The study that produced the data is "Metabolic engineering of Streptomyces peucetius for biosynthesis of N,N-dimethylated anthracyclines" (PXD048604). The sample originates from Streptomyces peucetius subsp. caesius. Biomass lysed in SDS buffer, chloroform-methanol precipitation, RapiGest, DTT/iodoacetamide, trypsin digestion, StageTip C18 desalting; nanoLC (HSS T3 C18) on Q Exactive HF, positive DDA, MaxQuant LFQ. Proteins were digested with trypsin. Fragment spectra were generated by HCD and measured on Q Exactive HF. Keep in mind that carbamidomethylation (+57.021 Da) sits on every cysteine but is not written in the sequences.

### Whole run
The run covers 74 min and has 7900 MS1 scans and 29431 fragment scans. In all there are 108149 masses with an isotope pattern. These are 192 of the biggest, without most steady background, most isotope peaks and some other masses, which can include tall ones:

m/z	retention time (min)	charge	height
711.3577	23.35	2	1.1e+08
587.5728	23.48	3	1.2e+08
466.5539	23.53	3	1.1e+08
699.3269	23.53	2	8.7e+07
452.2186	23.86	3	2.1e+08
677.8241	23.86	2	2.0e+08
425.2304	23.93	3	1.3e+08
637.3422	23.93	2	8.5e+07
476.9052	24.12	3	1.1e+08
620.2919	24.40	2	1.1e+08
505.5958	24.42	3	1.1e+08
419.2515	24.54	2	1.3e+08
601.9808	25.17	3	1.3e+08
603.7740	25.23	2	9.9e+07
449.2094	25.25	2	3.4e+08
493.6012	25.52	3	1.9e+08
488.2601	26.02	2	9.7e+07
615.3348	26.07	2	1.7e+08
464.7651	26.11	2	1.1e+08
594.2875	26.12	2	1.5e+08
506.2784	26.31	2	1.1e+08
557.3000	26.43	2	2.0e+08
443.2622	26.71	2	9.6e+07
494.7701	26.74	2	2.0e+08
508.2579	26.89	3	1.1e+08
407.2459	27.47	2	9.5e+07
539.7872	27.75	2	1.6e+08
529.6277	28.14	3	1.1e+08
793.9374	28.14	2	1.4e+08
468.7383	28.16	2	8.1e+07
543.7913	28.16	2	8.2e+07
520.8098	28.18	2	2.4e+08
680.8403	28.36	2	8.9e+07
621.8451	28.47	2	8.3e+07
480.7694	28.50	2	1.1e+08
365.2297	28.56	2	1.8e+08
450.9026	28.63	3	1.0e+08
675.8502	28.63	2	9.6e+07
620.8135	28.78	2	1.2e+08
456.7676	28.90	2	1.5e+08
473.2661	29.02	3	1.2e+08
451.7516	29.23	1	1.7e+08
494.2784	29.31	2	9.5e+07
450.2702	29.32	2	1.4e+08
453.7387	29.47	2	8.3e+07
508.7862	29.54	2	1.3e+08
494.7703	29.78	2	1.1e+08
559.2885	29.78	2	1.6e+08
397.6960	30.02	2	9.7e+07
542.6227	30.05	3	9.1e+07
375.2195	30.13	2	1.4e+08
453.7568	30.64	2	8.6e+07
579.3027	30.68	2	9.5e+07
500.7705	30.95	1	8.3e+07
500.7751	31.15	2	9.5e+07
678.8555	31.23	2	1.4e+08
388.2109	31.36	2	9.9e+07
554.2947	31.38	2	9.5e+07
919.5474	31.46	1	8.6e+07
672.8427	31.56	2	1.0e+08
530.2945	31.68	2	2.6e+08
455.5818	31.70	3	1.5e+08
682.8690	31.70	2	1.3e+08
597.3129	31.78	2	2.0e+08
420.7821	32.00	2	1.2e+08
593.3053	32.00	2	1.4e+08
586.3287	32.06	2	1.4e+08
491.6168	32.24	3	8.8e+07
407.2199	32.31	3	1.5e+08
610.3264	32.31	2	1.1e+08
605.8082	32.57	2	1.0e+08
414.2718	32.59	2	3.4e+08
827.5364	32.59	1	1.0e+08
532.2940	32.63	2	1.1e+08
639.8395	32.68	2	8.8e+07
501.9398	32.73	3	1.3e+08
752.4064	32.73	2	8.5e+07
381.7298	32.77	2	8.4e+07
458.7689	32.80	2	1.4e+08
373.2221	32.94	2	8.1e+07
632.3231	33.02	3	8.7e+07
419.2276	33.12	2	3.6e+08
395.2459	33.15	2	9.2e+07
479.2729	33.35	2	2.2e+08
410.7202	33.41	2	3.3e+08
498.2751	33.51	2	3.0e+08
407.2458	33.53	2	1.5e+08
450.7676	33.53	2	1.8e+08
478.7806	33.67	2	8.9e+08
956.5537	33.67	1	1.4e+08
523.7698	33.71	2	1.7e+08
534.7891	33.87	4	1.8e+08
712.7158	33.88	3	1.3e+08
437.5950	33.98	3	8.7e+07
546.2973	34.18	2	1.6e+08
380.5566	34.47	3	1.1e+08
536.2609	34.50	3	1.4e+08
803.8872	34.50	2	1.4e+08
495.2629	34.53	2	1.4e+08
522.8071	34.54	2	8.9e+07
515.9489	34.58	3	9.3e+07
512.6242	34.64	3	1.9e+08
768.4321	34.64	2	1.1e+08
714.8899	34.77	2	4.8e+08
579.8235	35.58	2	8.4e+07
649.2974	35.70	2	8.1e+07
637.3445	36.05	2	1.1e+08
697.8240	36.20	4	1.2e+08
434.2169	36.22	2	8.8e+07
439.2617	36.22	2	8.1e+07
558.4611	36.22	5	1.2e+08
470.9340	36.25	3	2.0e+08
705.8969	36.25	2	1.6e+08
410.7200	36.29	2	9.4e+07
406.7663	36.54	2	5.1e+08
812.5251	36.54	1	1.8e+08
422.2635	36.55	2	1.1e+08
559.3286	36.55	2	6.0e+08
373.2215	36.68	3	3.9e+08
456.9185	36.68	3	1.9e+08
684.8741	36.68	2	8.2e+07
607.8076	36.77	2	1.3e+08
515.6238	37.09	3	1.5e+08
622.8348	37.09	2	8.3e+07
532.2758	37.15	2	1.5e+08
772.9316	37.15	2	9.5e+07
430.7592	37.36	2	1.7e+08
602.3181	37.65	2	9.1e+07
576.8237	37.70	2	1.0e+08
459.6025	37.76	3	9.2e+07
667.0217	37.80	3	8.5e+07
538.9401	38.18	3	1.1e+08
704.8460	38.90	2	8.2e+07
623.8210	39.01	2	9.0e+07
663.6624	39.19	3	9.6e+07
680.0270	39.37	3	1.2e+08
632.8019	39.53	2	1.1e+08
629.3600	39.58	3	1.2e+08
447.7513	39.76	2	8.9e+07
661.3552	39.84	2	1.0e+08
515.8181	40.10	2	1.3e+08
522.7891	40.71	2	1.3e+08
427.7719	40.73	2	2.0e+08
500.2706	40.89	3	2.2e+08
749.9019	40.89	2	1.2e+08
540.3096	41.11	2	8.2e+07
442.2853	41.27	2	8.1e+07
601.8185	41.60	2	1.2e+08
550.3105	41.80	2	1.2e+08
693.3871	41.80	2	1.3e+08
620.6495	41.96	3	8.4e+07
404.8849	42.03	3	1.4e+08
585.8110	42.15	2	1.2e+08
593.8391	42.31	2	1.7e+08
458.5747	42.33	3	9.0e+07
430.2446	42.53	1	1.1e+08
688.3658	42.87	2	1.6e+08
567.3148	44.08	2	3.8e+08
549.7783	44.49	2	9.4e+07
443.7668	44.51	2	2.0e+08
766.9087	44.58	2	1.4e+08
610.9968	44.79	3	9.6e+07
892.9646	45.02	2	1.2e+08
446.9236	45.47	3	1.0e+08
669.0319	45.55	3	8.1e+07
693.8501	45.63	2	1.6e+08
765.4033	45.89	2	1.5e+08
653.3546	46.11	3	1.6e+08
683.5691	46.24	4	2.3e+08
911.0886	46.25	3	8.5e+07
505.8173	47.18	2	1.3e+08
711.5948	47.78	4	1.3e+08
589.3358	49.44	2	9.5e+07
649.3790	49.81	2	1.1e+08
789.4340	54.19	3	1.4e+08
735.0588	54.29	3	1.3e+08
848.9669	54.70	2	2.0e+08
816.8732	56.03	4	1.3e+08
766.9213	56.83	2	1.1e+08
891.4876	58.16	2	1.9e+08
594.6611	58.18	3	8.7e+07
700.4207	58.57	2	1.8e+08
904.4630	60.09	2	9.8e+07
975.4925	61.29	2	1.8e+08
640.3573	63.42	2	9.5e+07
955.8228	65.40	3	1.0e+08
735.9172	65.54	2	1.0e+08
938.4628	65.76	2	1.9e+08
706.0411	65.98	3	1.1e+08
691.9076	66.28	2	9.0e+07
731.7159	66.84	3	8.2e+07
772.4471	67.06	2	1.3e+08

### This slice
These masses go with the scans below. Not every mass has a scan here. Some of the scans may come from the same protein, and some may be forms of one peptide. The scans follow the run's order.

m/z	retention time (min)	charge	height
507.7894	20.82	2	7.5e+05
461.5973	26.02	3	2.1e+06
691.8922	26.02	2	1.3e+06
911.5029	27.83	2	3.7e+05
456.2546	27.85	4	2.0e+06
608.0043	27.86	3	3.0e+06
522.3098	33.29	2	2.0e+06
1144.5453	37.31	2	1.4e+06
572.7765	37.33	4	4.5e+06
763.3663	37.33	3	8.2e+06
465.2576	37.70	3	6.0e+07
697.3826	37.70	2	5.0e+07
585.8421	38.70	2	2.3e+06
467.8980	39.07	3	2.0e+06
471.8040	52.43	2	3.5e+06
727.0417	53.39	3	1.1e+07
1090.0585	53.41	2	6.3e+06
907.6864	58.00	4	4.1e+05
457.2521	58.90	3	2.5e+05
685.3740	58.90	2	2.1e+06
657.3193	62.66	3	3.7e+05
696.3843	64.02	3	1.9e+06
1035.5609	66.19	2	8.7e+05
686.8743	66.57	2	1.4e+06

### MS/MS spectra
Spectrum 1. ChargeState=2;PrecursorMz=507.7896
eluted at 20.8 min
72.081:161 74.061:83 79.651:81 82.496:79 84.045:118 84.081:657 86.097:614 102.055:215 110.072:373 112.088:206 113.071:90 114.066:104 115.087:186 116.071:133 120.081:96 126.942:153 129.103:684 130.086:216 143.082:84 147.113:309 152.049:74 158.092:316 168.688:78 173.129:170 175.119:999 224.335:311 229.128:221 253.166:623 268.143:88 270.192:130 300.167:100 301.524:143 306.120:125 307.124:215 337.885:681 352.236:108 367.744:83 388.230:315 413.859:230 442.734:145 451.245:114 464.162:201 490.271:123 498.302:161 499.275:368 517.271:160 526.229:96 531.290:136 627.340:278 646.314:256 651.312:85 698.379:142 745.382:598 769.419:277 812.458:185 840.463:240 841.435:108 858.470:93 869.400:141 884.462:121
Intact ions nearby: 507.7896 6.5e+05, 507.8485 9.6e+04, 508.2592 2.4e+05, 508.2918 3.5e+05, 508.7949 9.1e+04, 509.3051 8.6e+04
Best hit: LRVEEAAAR - 99%
Fragment matches: 72.081 -> imm. V; 84.045 -> imm. E-H2O; 86.097 -> imm. L/I; 102.055 -> imm. E; 112.088 -> imm. R-NH3; 115.087 -> internal AA-CO; 143.082 -> internal AA; 158.092 -> y1-NH3; 175.119 -> y1; 229.128 -> y2-NH3; 253.166 -> b2-NH3; 270.192 -> b2; 300.167 -> y3-NH3; 352.236 -> b3-NH3; 388.230 -> y4; 442.734 -> y8-NH3²⁺; 451.245 -> y8²⁺; 498.302 -> b4; 499.275 -> precursor-NH3²⁺; 517.271 -> y5; 627.340 -> b5; 646.314 -> y6; 698.379 -> b6; 745.382 -> y7; 769.419 -> b7; 812.458 -> a8; 840.463 -> b8; 884.462 -> y8-NH3

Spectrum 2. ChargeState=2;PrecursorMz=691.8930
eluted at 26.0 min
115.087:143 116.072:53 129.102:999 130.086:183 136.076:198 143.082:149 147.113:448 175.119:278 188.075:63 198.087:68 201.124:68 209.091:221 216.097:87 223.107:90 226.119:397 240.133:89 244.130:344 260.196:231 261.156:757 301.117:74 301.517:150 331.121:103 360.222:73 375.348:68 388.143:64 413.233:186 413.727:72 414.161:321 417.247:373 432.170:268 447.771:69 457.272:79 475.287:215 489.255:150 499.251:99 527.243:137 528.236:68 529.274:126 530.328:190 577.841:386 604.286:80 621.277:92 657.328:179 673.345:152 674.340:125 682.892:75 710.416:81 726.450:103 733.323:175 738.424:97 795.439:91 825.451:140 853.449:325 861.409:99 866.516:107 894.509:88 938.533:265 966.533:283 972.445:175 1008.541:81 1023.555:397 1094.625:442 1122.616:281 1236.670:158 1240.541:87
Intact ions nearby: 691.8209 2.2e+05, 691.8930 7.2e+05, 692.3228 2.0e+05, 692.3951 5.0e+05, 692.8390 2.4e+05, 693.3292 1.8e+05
Best hit: IDSGRQPVIGVNK - 99%
Fragment matches: 129.102 -> y1-H2O; 130.086 -> y1-NH3; 147.113 -> y1; 201.124 -> a2; 244.130 -> y2-NH3; 261.156 -> y2; 360.222 -> y3; 417.247 -> y4; 529.274 -> b5; 530.328 -> y5; 577.841 -> y11²⁺; 657.328 -> b6; 682.892 -> precursor-H2O²⁺; 726.450 -> y7; 825.451 -> a8; 853.449 -> b8; 966.533 -> b9; 1023.555 -> b10; 1094.625 -> a11; 1122.616 -> b11; 1236.670 -> b12

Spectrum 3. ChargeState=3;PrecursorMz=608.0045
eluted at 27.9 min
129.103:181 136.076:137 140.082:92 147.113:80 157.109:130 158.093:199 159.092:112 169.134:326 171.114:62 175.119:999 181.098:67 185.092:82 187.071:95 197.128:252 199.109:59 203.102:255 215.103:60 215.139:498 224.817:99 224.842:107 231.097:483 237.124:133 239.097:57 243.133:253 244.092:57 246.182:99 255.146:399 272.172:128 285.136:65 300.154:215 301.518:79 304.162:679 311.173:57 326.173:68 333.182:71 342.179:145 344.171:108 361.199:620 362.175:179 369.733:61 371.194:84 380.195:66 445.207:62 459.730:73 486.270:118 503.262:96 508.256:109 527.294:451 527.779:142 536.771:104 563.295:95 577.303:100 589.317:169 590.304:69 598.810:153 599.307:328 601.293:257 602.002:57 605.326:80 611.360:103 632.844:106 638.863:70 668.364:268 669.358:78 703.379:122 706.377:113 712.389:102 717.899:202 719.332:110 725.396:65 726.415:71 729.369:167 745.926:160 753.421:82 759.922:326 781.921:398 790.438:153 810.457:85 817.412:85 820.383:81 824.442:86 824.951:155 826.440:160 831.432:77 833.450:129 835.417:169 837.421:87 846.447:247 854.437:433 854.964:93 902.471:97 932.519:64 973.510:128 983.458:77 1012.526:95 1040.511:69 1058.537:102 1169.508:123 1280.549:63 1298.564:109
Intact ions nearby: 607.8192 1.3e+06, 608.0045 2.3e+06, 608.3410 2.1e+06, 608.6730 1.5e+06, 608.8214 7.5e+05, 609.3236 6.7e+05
Best hit: LEGAVAARPSLRPAEER - 99%
Fragment matches: 157.109 -> y1-H2O; 158.093 -> y1-NH3; 175.119 -> y1; 215.139 -> a2; 243.133 -> b2; 300.154 -> b3; 304.162 -> y2; 371.194 -> b4; 527.294 -> y15³⁺; 527.779 -> y9²⁺; 601.293 -> y5; 602.002 -> precursor-H2O³⁺; 611.360 -> b12²⁺; 632.844 -> y11-NH3²⁺; 668.364 -> y12-NH3²⁺; 717.899 -> y13-NH3²⁺; 726.415 -> y13²⁺; 753.421 -> y14-NH3²⁺; 759.922 -> b15²⁺; 781.921 -> y15-NH3²⁺; 790.438 -> y15²⁺; 824.442 -> b16²⁺; 824.951 -> b16²⁺+i; 846.447 -> y16-NH3²⁺; 854.964 -> y16²⁺

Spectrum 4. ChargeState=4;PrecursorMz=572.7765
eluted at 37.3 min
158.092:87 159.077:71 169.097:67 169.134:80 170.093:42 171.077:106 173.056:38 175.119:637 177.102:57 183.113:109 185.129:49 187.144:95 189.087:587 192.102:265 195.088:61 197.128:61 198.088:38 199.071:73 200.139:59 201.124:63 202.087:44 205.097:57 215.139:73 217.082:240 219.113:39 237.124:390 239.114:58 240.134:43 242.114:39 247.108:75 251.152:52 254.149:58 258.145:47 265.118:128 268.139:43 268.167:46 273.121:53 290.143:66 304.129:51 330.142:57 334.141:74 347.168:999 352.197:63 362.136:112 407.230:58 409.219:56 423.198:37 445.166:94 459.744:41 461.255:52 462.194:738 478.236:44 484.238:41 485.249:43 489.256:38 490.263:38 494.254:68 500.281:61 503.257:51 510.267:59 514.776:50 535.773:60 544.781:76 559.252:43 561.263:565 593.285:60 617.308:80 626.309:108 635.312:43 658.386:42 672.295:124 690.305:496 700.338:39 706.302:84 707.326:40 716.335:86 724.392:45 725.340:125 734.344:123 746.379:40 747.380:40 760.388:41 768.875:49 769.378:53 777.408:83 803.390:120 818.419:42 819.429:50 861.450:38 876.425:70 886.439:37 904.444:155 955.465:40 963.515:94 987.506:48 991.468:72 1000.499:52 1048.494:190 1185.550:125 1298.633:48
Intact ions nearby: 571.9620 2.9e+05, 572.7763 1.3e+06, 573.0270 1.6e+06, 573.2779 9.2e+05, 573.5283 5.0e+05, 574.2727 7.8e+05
Best hit: DTYTGTLHTLHGSTIEVDGDR - 99%
Fragment matches: 158.092 -> y1-NH3; 159.077 -> internal TG; 173.056 -> internal DG; 175.119 -> y1; 187.144 -> internal TL-CO; 189.087 -> a2; 195.088 -> internal HG; 197.128 -> internal TL-H2O; 199.071 -> b2-H2O; 215.139 -> internal TL; 217.082 -> b2; 237.124 -> internal TY-CO; 239.114 -> internal HT; 247.108 -> internal TY-H2O; 251.152 -> internal LH; 265.118 -> internal TY; 273.121 -> y2-NH3; 290.143 -> y2; 330.142 -> y3-NH3; 347.168 -> y3; 352.197 -> internal TLH; 362.136 -> b3-H2O; 409.219 -> internal GTLH; 445.166 -> y4-NH3; 462.194 -> y4; 489.256 -> internal HTLH; 561.263 -> y5; 672.295 -> y6-H2O; 690.305 -> y6; 700.338 -> y13²⁺; 768.875 -> y14²⁺; 769.378 -> y14²⁺+i; 803.390 -> y7; 904.444 -> y8; 991.468 -> y9; 1048.494 -> y10; 1185.550 -> y11; 1298.633 -> y12

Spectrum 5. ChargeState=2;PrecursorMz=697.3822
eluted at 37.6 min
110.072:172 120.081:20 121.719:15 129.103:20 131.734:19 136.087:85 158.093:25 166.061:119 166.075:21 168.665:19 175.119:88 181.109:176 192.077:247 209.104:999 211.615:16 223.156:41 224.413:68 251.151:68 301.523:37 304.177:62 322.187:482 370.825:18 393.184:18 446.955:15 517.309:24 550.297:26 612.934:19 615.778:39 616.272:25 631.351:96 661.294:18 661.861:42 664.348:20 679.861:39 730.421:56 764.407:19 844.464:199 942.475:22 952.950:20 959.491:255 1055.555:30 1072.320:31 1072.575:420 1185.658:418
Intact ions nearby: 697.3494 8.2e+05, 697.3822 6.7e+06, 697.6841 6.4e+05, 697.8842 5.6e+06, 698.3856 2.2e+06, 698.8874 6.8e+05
Best hit: AHLLDNVNAASLR - 99%
Fragment matches: 110.072 -> imm. H; 158.093 -> y1-NH3; 175.119 -> y1; 181.109 -> a2; 209.104 -> b2; 223.156 -> internal HL-CO; 251.151 -> internal HL; 304.177 -> b3-H2O; 322.187 -> b3; 517.309 -> y5; 550.297 -> b5; 631.351 -> y6; 661.861 -> y12²⁺; 664.348 -> b6; 730.421 -> y7; 844.464 -> y8; 959.491 -> y9; 1055.555 -> y10-NH3; 1072.575 -> y10; 1185.658 -> y11

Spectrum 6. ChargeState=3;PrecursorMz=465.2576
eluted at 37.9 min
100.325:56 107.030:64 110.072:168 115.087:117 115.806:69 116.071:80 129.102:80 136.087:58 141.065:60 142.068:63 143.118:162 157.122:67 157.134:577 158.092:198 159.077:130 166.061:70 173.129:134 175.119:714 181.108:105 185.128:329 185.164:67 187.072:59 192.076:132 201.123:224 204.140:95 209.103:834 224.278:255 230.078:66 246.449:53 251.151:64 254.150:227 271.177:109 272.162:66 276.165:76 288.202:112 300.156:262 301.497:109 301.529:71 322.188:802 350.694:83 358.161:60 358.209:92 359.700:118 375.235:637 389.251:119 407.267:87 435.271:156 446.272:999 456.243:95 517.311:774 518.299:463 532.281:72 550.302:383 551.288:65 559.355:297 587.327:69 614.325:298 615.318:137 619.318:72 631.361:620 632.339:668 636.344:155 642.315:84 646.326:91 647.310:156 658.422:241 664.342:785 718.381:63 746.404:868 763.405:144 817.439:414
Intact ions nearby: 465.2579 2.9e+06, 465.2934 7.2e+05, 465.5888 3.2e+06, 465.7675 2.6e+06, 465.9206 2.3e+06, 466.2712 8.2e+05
The same neutral mass as scan 5, in a different charge state and at about the same time. The peaks in common include that scan's b2, b3, b5, b6, y1, y5 and y6.
Best hit: AHLLDNVNAASLR - 99%
Fragment matches: 110.072 -> imm. H; 141.065 -> internal AS-H2O; 158.092 -> y1-NH3; 159.077 -> internal AS; 173.129 -> internal SL-CO; 175.119 -> y1; 181.108 -> a2; 201.123 -> internal SL; 209.103 -> b2; 230.078 -> internal DN; 251.151 -> internal HL; 254.150 -> internal ASL-H2O; 271.177 -> y2-NH3; 272.162 -> internal ASL; 288.202 -> y2; 322.188 -> b3; 358.209 -> y3-NH3; 375.235 -> y3; 435.271 -> b4; 446.272 -> y4; 456.243 -> internal LLDN; 517.311 -> y5; 550.302 -> b5; 614.325 -> y6-NH3; 631.361 -> y6; 636.344 -> a6; 646.326 -> b6-H2O; 647.310 -> b6-NH3; 664.342 -> b6; 763.405 -> b7

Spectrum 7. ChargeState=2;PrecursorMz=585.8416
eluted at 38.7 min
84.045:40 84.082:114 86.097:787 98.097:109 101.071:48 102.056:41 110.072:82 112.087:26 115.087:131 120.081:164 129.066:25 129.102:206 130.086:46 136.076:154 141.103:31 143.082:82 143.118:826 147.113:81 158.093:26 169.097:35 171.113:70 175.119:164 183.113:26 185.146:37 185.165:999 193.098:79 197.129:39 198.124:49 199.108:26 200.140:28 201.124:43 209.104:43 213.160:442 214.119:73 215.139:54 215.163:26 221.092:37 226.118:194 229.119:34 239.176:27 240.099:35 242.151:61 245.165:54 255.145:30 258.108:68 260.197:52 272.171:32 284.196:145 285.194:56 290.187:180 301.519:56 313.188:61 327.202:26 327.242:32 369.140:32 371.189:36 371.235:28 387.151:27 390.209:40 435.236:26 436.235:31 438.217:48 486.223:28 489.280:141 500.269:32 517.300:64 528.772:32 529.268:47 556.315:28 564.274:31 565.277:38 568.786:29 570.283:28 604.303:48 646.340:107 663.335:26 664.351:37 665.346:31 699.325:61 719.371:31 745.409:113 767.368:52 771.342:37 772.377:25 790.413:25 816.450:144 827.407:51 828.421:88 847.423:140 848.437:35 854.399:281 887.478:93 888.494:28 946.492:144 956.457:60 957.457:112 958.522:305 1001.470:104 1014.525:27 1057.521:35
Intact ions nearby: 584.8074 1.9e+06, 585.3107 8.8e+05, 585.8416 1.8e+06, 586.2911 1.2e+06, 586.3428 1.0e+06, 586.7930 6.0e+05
Best hit: LVAAAVEQEIK - 99%
Fragment matches: 84.045 -> imm. E-H2O; 84.082 -> imm. K-NH3; 86.097 -> imm. L/I; 101.071 -> imm. Q; 102.056 -> imm. E; 129.102 -> y1-H2O; 130.086 -> y1-NH3; 147.113 -> y1; 185.165 -> a2; 213.160 -> b2; 214.119 -> internal AAA; 242.151 -> internal VAA; 260.197 -> y2; 284.196 -> b3; 313.188 -> internal VAAA; 369.140 -> internal EQE-H2O; 371.235 -> y3-H2O; 387.151 -> internal EQE; 435.236 -> y8-H2O²⁺; 486.223 -> internal VEQE; 500.269 -> y4-NH3; 517.300 -> y4; 646.340 -> y5; 745.409 -> y6; 816.450 -> y7; 887.478 -> y8; 958.522 -> y9

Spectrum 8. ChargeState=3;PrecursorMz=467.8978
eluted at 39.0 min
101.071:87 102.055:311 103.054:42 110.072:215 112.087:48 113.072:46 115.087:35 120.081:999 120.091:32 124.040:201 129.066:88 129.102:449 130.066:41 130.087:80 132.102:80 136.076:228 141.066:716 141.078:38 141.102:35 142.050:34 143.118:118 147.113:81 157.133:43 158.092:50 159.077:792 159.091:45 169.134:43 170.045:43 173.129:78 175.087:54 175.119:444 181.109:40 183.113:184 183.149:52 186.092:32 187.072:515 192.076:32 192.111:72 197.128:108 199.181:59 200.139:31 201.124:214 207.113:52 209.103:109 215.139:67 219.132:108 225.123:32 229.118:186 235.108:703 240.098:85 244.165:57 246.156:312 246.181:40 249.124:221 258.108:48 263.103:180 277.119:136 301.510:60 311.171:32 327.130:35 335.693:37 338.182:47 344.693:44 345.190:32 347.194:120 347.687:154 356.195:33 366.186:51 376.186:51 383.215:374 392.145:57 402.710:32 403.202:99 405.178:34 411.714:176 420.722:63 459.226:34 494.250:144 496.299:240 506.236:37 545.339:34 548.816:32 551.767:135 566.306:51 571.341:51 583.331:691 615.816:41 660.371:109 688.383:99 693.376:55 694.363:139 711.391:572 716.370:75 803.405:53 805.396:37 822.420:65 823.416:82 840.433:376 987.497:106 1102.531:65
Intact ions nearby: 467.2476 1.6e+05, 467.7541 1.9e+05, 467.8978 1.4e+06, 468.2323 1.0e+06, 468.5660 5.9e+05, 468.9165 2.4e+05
Best hit: GELDFEQSLHAR - 99%
Fragment matches: 101.071 -> imm. Q; 102.055 -> imm. E; 110.072 -> imm. H; 112.087 -> imm. R-NH3; 120.081 -> imm. F; 158.092 -> y1-NH3; 159.077 -> a2; 173.129 -> internal SL-CO; 175.119 -> y1; 181.109 -> internal HA-CO; 183.113 -> internal SL-H2O; 187.072 -> b2; 192.111 -> y3²⁺; 201.124 -> internal SL; 209.103 -> internal HA; 229.118 -> internal LD; 235.108 -> internal DF-CO; 240.098 -> internal EQ-H2O; 246.156 -> y2; 249.124 -> internal FE-CO; 258.108 -> internal EQ; 263.103 -> internal DF; 277.119 -> internal FE; 338.182 -> internal SLH; 347.194 -> y6-H2O²⁺; 347.687 -> y6-NH3²⁺; 356.195 -> y6²⁺; 366.186 -> y3-NH3; 376.186 -> internal LDF; 383.215 -> y3; 392.145 -> internal DFE; 405.178 -> internal FEQ; 411.714 -> y7-H2O²⁺; 420.722 -> y7²⁺; 494.250 -> y8²⁺; 496.299 -> y4; 551.767 -> y9²⁺; 566.306 -> y5-NH3; 583.331 -> y5; 693.376 -> y6-H2O; 694.363 -> y6-NH3; 711.391 -> y6; 822.420 -> y7-H2O; 840.433 -> y7; 987.497 -> y8; 1102.531 -> y9

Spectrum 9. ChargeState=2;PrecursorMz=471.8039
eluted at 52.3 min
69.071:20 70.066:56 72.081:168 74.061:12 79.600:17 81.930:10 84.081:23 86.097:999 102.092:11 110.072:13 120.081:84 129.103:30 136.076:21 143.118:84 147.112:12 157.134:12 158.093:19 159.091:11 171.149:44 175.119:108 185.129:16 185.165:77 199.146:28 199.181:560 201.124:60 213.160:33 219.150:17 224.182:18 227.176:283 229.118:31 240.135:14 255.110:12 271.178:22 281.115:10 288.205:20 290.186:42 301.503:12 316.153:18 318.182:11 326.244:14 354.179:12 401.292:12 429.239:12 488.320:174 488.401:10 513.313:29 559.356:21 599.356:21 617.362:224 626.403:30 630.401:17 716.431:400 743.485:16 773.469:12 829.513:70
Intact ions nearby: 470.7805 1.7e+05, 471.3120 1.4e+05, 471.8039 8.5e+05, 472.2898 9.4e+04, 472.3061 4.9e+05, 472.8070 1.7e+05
Best hit: ILVESLLR - 99%
Fragment matches: 72.081 -> imm. V; 86.097 -> imm. L/I; 158.093 -> y1-NH3; 175.119 -> y1; 185.165 -> internal LV-CO; 199.181 -> a2; 201.124 -> internal SL; 213.160 -> internal LV; 227.176 -> b2; 229.118 -> internal VE; 271.178 -> y2-NH3; 288.205 -> y2; 316.153 -> internal VES; 326.244 -> b3; 401.292 -> y3; 488.320 -> y4; 599.356 -> y5-H2O; 617.362 -> y5; 716.431 -> y6; 829.513 -> y7

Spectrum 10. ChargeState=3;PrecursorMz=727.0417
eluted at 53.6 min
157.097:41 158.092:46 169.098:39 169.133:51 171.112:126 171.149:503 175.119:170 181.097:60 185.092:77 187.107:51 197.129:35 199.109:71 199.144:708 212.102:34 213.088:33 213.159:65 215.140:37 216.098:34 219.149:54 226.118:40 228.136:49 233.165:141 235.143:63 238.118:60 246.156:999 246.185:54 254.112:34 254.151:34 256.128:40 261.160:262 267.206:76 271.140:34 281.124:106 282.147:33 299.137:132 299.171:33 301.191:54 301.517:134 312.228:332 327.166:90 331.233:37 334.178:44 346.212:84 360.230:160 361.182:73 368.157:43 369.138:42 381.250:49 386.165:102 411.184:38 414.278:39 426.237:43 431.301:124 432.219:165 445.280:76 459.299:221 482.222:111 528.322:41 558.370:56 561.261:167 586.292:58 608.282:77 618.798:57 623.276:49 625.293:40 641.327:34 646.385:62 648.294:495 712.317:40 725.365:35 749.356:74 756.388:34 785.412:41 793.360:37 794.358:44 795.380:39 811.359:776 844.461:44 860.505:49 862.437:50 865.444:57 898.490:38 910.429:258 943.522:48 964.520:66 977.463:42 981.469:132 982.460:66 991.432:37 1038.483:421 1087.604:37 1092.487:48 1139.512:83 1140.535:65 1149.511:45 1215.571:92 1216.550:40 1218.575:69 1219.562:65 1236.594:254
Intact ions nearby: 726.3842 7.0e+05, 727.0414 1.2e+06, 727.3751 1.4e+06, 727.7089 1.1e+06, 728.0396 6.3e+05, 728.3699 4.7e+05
Best hit: VVLFVSPSNPTGAVYSEADAR - 99%
Fragment matches: 157.097 -> internal SP-CO; 158.092 -> y1-NH3; 169.098 -> internal VS-H2O; 171.112 -> internal AV; 171.149 -> a2; 175.119 -> y1; 181.097 -> y3²⁺; 185.092 -> internal SP; 187.107 -> internal VS; 199.109 -> internal PT; 199.144 -> b2; 212.102 -> internal NP; 213.159 -> internal VL; 228.136 -> internal GAV; 233.165 -> internal LF-CO; 238.118 -> internal PTG-H2O; 246.156 -> y2; 256.128 -> internal PTG; 261.160 -> internal LF; 281.124 -> internal PSN-H2O; 299.137 -> internal PSN; 312.228 -> b3; 327.166 -> internal PTGA; 334.178 -> internal FVS; 360.230 -> internal VLF; 361.182 -> y3; 386.165 -> internal SPSN; 426.237 -> internal PTGAV; 431.301 -> a4; 432.219 -> y4; 459.299 -> b4; 482.222 -> y9-H2O²⁺; 558.370 -> b5; 561.261 -> y5; 618.798 -> y12²⁺; 648.294 -> y6; 793.360 -> y7-H2O; 811.359 -> y7; 910.429 -> y8; 943.522 -> b9; 981.469 -> y9; 982.460 -> y19-NH3²⁺; 1038.483 -> y10; 1139.512 -> y11; 1218.575 -> y12-H2O; 1219.562 -> y12-NH3; 1236.594 -> y12

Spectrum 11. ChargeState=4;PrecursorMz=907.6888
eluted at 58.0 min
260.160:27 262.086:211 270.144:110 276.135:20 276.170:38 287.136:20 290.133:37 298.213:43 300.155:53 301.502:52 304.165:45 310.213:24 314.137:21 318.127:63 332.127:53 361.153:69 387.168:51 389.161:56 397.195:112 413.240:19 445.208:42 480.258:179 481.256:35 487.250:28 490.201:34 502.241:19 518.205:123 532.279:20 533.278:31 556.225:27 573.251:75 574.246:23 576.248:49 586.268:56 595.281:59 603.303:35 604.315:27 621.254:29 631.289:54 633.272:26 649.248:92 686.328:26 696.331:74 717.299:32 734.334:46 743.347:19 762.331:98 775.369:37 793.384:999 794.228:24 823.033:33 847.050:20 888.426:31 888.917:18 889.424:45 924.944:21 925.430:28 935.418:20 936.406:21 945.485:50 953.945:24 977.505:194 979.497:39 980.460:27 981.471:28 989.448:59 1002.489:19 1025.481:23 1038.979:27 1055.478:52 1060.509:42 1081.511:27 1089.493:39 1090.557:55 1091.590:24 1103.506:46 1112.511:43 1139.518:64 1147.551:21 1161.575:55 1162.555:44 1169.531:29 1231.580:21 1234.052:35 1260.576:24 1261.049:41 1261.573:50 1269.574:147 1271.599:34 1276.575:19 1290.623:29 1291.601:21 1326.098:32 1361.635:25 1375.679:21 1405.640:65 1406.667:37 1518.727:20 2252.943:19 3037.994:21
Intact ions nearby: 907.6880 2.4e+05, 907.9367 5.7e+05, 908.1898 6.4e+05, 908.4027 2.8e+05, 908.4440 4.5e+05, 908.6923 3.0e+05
Best hit: TCVEAMAATQGHTQSLHTNALDEALALPTDFSAR - 90%
Fragment matches: 262.086 -> b2; 287.136 -> internal TQG; 298.213 -> internal LAL; 300.155 -> internal VEA; 314.137 -> internal PTD; 332.127 -> internal EAM; 361.153 -> b3; 397.195 -> y7²⁺; 480.258 -> y4; 490.201 -> b4; 595.281 -> y5; 696.331 -> y6; 775.369 -> y7-H2O; 793.384 -> y7; 823.033 -> b23³⁺; 977.505 -> y9; 979.497 -> y28³⁺; 1055.478 -> b20²⁺; 1103.506 -> b21-NH3²⁺; 1169.531 -> b22²⁺; 1234.052 -> b23²⁺; 1260.576 -> b24-H2O²⁺; 1261.049 -> b24-NH3²⁺; 1269.574 -> b24²⁺; 1326.098 -> b25²⁺; 1361.635 -> b26²⁺

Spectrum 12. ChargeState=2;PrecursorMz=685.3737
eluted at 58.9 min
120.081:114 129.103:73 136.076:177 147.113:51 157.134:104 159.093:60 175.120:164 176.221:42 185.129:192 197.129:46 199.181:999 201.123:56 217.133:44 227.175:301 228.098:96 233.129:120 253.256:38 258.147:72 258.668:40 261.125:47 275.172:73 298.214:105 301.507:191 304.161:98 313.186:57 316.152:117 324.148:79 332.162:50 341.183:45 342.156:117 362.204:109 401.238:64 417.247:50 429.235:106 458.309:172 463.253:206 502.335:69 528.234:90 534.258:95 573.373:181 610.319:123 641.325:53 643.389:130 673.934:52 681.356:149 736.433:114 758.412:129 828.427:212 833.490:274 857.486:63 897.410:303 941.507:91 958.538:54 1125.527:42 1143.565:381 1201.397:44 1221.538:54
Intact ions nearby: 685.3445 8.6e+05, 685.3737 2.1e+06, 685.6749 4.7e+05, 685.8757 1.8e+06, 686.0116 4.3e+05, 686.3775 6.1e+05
Best hit: IISDIFAFTSQK - 99%
Fragment matches: 120.081 -> imm. F; 129.103 -> y1-H2O; 147.113 -> y1; 199.181 -> a2; 201.123 -> internal IS; 227.175 -> b2; 258.147 -> y2-NH3; 275.172 -> y2; 316.152 -> internal ISD; 341.183 -> y6²⁺; 362.204 -> y3; 401.238 -> a4; 429.235 -> b4; 463.253 -> y4; 610.319 -> y5; 681.356 -> y6; 828.427 -> y7; 941.507 -> y8; 1143.565 -> y10

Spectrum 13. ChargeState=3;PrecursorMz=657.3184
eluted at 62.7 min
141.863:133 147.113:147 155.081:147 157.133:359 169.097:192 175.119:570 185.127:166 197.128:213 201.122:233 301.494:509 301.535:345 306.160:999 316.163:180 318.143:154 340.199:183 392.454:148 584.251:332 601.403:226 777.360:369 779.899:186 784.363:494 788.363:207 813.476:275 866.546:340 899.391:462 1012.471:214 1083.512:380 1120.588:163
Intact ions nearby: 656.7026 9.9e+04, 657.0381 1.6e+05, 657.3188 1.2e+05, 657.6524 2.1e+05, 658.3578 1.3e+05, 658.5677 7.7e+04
Best hit: VTGDVGMAGVAIDSIYDMR - 99%
Fragment matches: 157.133 -> internal AI-CO; 175.119 -> y1; 185.127 -> internal AI; 201.122 -> b2; 306.160 -> y2; 584.251 -> y4; 784.363 -> y6; 788.363 -> b9; 899.391 -> y7; 1012.471 -> y8; 1083.512 -> y9

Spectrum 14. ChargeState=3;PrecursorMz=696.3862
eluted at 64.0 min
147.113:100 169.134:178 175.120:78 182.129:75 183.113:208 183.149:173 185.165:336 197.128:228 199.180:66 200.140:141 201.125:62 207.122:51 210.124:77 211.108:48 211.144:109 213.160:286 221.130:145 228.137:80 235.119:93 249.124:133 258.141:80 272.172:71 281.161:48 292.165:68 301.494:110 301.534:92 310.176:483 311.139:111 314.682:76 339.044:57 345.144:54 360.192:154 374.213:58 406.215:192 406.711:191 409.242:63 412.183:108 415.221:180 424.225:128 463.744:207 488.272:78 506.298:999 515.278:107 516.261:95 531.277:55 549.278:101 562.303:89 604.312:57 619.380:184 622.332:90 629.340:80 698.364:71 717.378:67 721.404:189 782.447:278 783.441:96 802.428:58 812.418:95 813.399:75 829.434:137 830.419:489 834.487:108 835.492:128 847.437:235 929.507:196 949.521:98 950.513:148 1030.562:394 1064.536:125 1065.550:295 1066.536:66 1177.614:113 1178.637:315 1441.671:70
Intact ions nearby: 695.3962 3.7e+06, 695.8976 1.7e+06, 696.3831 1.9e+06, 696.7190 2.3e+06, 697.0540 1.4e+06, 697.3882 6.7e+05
Best hit: QVAPHLSNPLTFYLPVYK - 99%
Fragment matches: 147.113 -> y1; 169.134 -> internal PV-CO; 183.113 -> internal LS-H2O; 183.149 -> internal PL-CO; 197.128 -> internal PV; 200.140 -> a2; 201.125 -> internal LS; 207.122 -> internal PH-CO; 210.124 -> b2-H2O; 211.108 -> b2-NH3; 211.144 -> internal PL; 221.130 -> internal TF-CO; 228.137 -> b2; 235.119 -> internal PH; 249.124 -> internal TF; 258.141 -> b5-H2O²⁺; 281.161 -> b3-H2O; 292.165 -> y2-H2O; 310.176 -> y2; 311.139 -> internal FY; 314.682 -> b6-H2O²⁺; 360.192 -> internal PVY; 409.242 -> y3; 415.221 -> b8-H2O²⁺; 424.225 -> b8²⁺; 463.744 -> b9-H2O²⁺; 506.298 -> y4; 515.278 -> b5-H2O; 516.261 -> b5-NH3; 549.278 -> internal PHLSN; 619.380 -> y5; 629.340 -> b6-NH3; 782.447 -> y6; 829.434 -> b8-H2O; 830.419 -> b8-NH3; 847.437 -> b8; 929.507 -> y7; 1030.562 -> y8

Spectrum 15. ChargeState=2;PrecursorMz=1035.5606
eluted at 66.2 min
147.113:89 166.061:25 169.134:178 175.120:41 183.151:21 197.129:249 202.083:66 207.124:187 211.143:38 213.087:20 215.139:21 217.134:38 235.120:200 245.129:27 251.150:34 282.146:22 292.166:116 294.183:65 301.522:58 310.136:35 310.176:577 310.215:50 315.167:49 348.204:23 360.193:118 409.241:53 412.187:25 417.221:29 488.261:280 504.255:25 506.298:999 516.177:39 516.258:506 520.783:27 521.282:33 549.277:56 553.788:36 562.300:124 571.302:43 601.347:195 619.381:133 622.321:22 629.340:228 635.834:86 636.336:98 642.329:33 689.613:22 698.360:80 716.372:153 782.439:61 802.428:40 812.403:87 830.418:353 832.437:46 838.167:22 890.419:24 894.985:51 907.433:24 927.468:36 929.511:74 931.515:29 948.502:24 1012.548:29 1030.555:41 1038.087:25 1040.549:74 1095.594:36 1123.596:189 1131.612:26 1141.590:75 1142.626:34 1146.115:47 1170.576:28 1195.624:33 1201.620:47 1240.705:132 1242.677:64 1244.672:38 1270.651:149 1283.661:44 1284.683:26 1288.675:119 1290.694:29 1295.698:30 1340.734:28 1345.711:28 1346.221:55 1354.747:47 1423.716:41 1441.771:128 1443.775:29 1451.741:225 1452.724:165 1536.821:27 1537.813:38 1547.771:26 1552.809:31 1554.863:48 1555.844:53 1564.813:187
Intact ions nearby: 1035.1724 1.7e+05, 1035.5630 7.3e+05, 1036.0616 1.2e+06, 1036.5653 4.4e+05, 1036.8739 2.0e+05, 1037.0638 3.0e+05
Compared with scan 14, the neutral mass is about 17.03 Da lighter. The peaks in common include scan 14's y1, y2, y3, y4, y5, y6, y7 and y8. Shifted by that mass: that scan's b8 to 830.418.
Best hit: [Gln->pyro-Glu]-QVAPHLSNPLTFYLPVYK - 99%
Fragment matches: 147.113 -> y1; 169.134 -> internal PV-CO; 183.151 -> internal PL-CO; 197.129 -> internal PV; 202.083 -> internal SN; 207.124 -> internal PH-CO; 211.143 -> internal PL; 215.139 -> internal LT; 235.120 -> internal PH; 251.150 -> internal HL; 282.146 -> b3; 292.166 -> y2-H2O; 310.176 -> y2; 310.215 -> internal LPV; 315.167 -> internal LSN; 348.204 -> internal PHL; 360.193 -> internal PVY; 409.241 -> y3; 412.187 -> internal TFY; 488.261 -> a5; 506.298 -> y4; 516.258 -> b5; 520.783 -> b10²⁺; 521.282 -> b10²⁺+i; 549.277 -> internal PHLSN; 562.300 -> b11-H2O²⁺; 571.302 -> b11²⁺; 601.347 -> a6; 619.381 -> y5; 622.321 -> internal PLTFY; 629.340 -> b6; 635.834 -> b12-H2O²⁺; 636.336 -> b12-NH3²⁺; 698.360 -> b7-H2O; 716.372 -> b7; 782.439 -> y6; 812.403 -> b8-H2O; 830.418 -> b8; 894.985 -> y15²⁺; 927.468 -> b9; 929.511 -> y7; 1012.548 -> y8-H2O; 1030.555 -> y8; 1040.549 -> b10; 1123.596 -> b11-H2O; 1141.590 -> b11; 1240.705 -> y10; 1270.651 -> b12-H2O; 1288.675 -> b12; 1354.747 -> y11; 1441.771 -> y12; 1451.741 -> b13; 1536.821 -> y13-H2O; 1537.813 -> y13-NH3; 1547.771 -> b14-NH3; 1554.863 -> y13; 1564.813 -> b14

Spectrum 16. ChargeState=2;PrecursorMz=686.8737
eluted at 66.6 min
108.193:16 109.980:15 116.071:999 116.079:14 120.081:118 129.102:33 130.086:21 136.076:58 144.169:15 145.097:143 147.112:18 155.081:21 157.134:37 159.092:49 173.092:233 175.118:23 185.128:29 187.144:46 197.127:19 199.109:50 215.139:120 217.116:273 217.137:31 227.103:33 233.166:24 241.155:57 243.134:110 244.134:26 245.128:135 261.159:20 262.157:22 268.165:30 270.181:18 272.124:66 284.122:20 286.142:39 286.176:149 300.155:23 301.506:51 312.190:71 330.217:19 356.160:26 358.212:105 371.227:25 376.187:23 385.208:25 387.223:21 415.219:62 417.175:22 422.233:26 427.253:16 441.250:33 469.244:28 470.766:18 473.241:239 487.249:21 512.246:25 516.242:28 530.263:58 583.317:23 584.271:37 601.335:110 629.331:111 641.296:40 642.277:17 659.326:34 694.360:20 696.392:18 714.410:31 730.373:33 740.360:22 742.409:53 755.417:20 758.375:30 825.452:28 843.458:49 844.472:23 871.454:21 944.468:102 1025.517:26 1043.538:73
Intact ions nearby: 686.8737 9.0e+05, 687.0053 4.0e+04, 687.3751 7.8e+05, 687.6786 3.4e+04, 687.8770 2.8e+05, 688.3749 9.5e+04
Best hit: TAIEPFLDGVLTP - 99%
Fragment matches: 116.071 -> y1; 120.081 -> imm. F; 145.097 -> a2; 155.081 -> b2-H2O; 157.134 -> internal AI-CO; 173.092 -> b2; 185.128 -> internal AI; 187.144 -> internal LT-CO; 197.127 -> internal LT-H2O; 199.109 -> y2-H2O; 215.139 -> internal LT; 217.116 -> y2; 227.103 -> internal EP; 233.166 -> internal FL-CO; 243.134 -> internal IE; 245.128 -> internal PF; 261.159 -> internal FL; 268.165 -> b3-H2O; 270.181 -> internal GVL; 272.124 -> internal DGV; 286.142 -> internal LDG; 286.176 -> b3; 312.190 -> y3-H2O; 358.212 -> internal PFL; 371.227 -> internal GVLT; 376.187 -> internal FLD; 385.208 -> internal LDGV; 387.223 -> a4; 415.219 -> b4; 473.241 -> internal PFLD; 530.263 -> internal PFLDG; 583.317 -> y6-H2O; 629.331 -> internal PFLDGV; 696.392 -> y7-H2O; 714.410 -> y7; 843.458 -> y8-H2O; 944.468 -> b9; 1025.517 -> b10-H2O; 1043.538 -> b10

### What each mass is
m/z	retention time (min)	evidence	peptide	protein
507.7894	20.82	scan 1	LRVEEAAAR	scpA
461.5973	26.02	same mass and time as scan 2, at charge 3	IDSGRQPVIGVNK	scpA
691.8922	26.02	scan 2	IDSGRQPVIGVNK	scpA
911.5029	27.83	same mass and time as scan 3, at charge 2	LEGAVAARPSLRPAEER	-
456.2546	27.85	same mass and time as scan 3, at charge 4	LEGAVAARPSLRPAEER	-
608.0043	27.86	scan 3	LEGAVAARPSLRPAEER	-
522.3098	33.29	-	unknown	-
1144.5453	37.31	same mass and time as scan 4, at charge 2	DTYTGTLHTLHGSTIEVDGDR	-
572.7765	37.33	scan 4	DTYTGTLHTLHGSTIEVDGDR	-
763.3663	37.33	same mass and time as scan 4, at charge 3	DTYTGTLHTLHGSTIEVDGDR	-
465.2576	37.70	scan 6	AHLLDNVNAASLR	-
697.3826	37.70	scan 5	AHLLDNVNAASLR	-
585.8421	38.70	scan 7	LVAAAVEQEIK	-
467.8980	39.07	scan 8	GELDFEQSLHAR	serB
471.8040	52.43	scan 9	ILVESLLR	-
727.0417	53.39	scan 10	VVLFVSPSNPTGAVYSEADAR	-
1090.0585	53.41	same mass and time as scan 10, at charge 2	VVLFVSPSNPTGAVYSEADAR	-
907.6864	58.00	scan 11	TCVEAMAATQGHTQSLHTNALDEALALPTDFSAR	scpA
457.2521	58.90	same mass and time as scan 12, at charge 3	IISDIFAFTSQK	scpA
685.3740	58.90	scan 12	IISDIFAFTSQK	scpA
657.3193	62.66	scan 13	VTGDVGMAGVAIDSIYDMR	scpA
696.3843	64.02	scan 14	QVAPHLSNPLTFYLPVYK	-
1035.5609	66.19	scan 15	[Gln->pyro-Glu]-QVAPHLSNPLTFYLPVYK	-
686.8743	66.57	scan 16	TAIEPFLDGVLTP	-

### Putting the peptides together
- Scans 1, 2, 11, 12 and 13: 5 peptides of methylmalonyl-CoA mutase (scpA, A0ABY6I019). These scans cover residues 135-153, 223-234, 351-384, 447-455 and 460-472 of its 735 residues.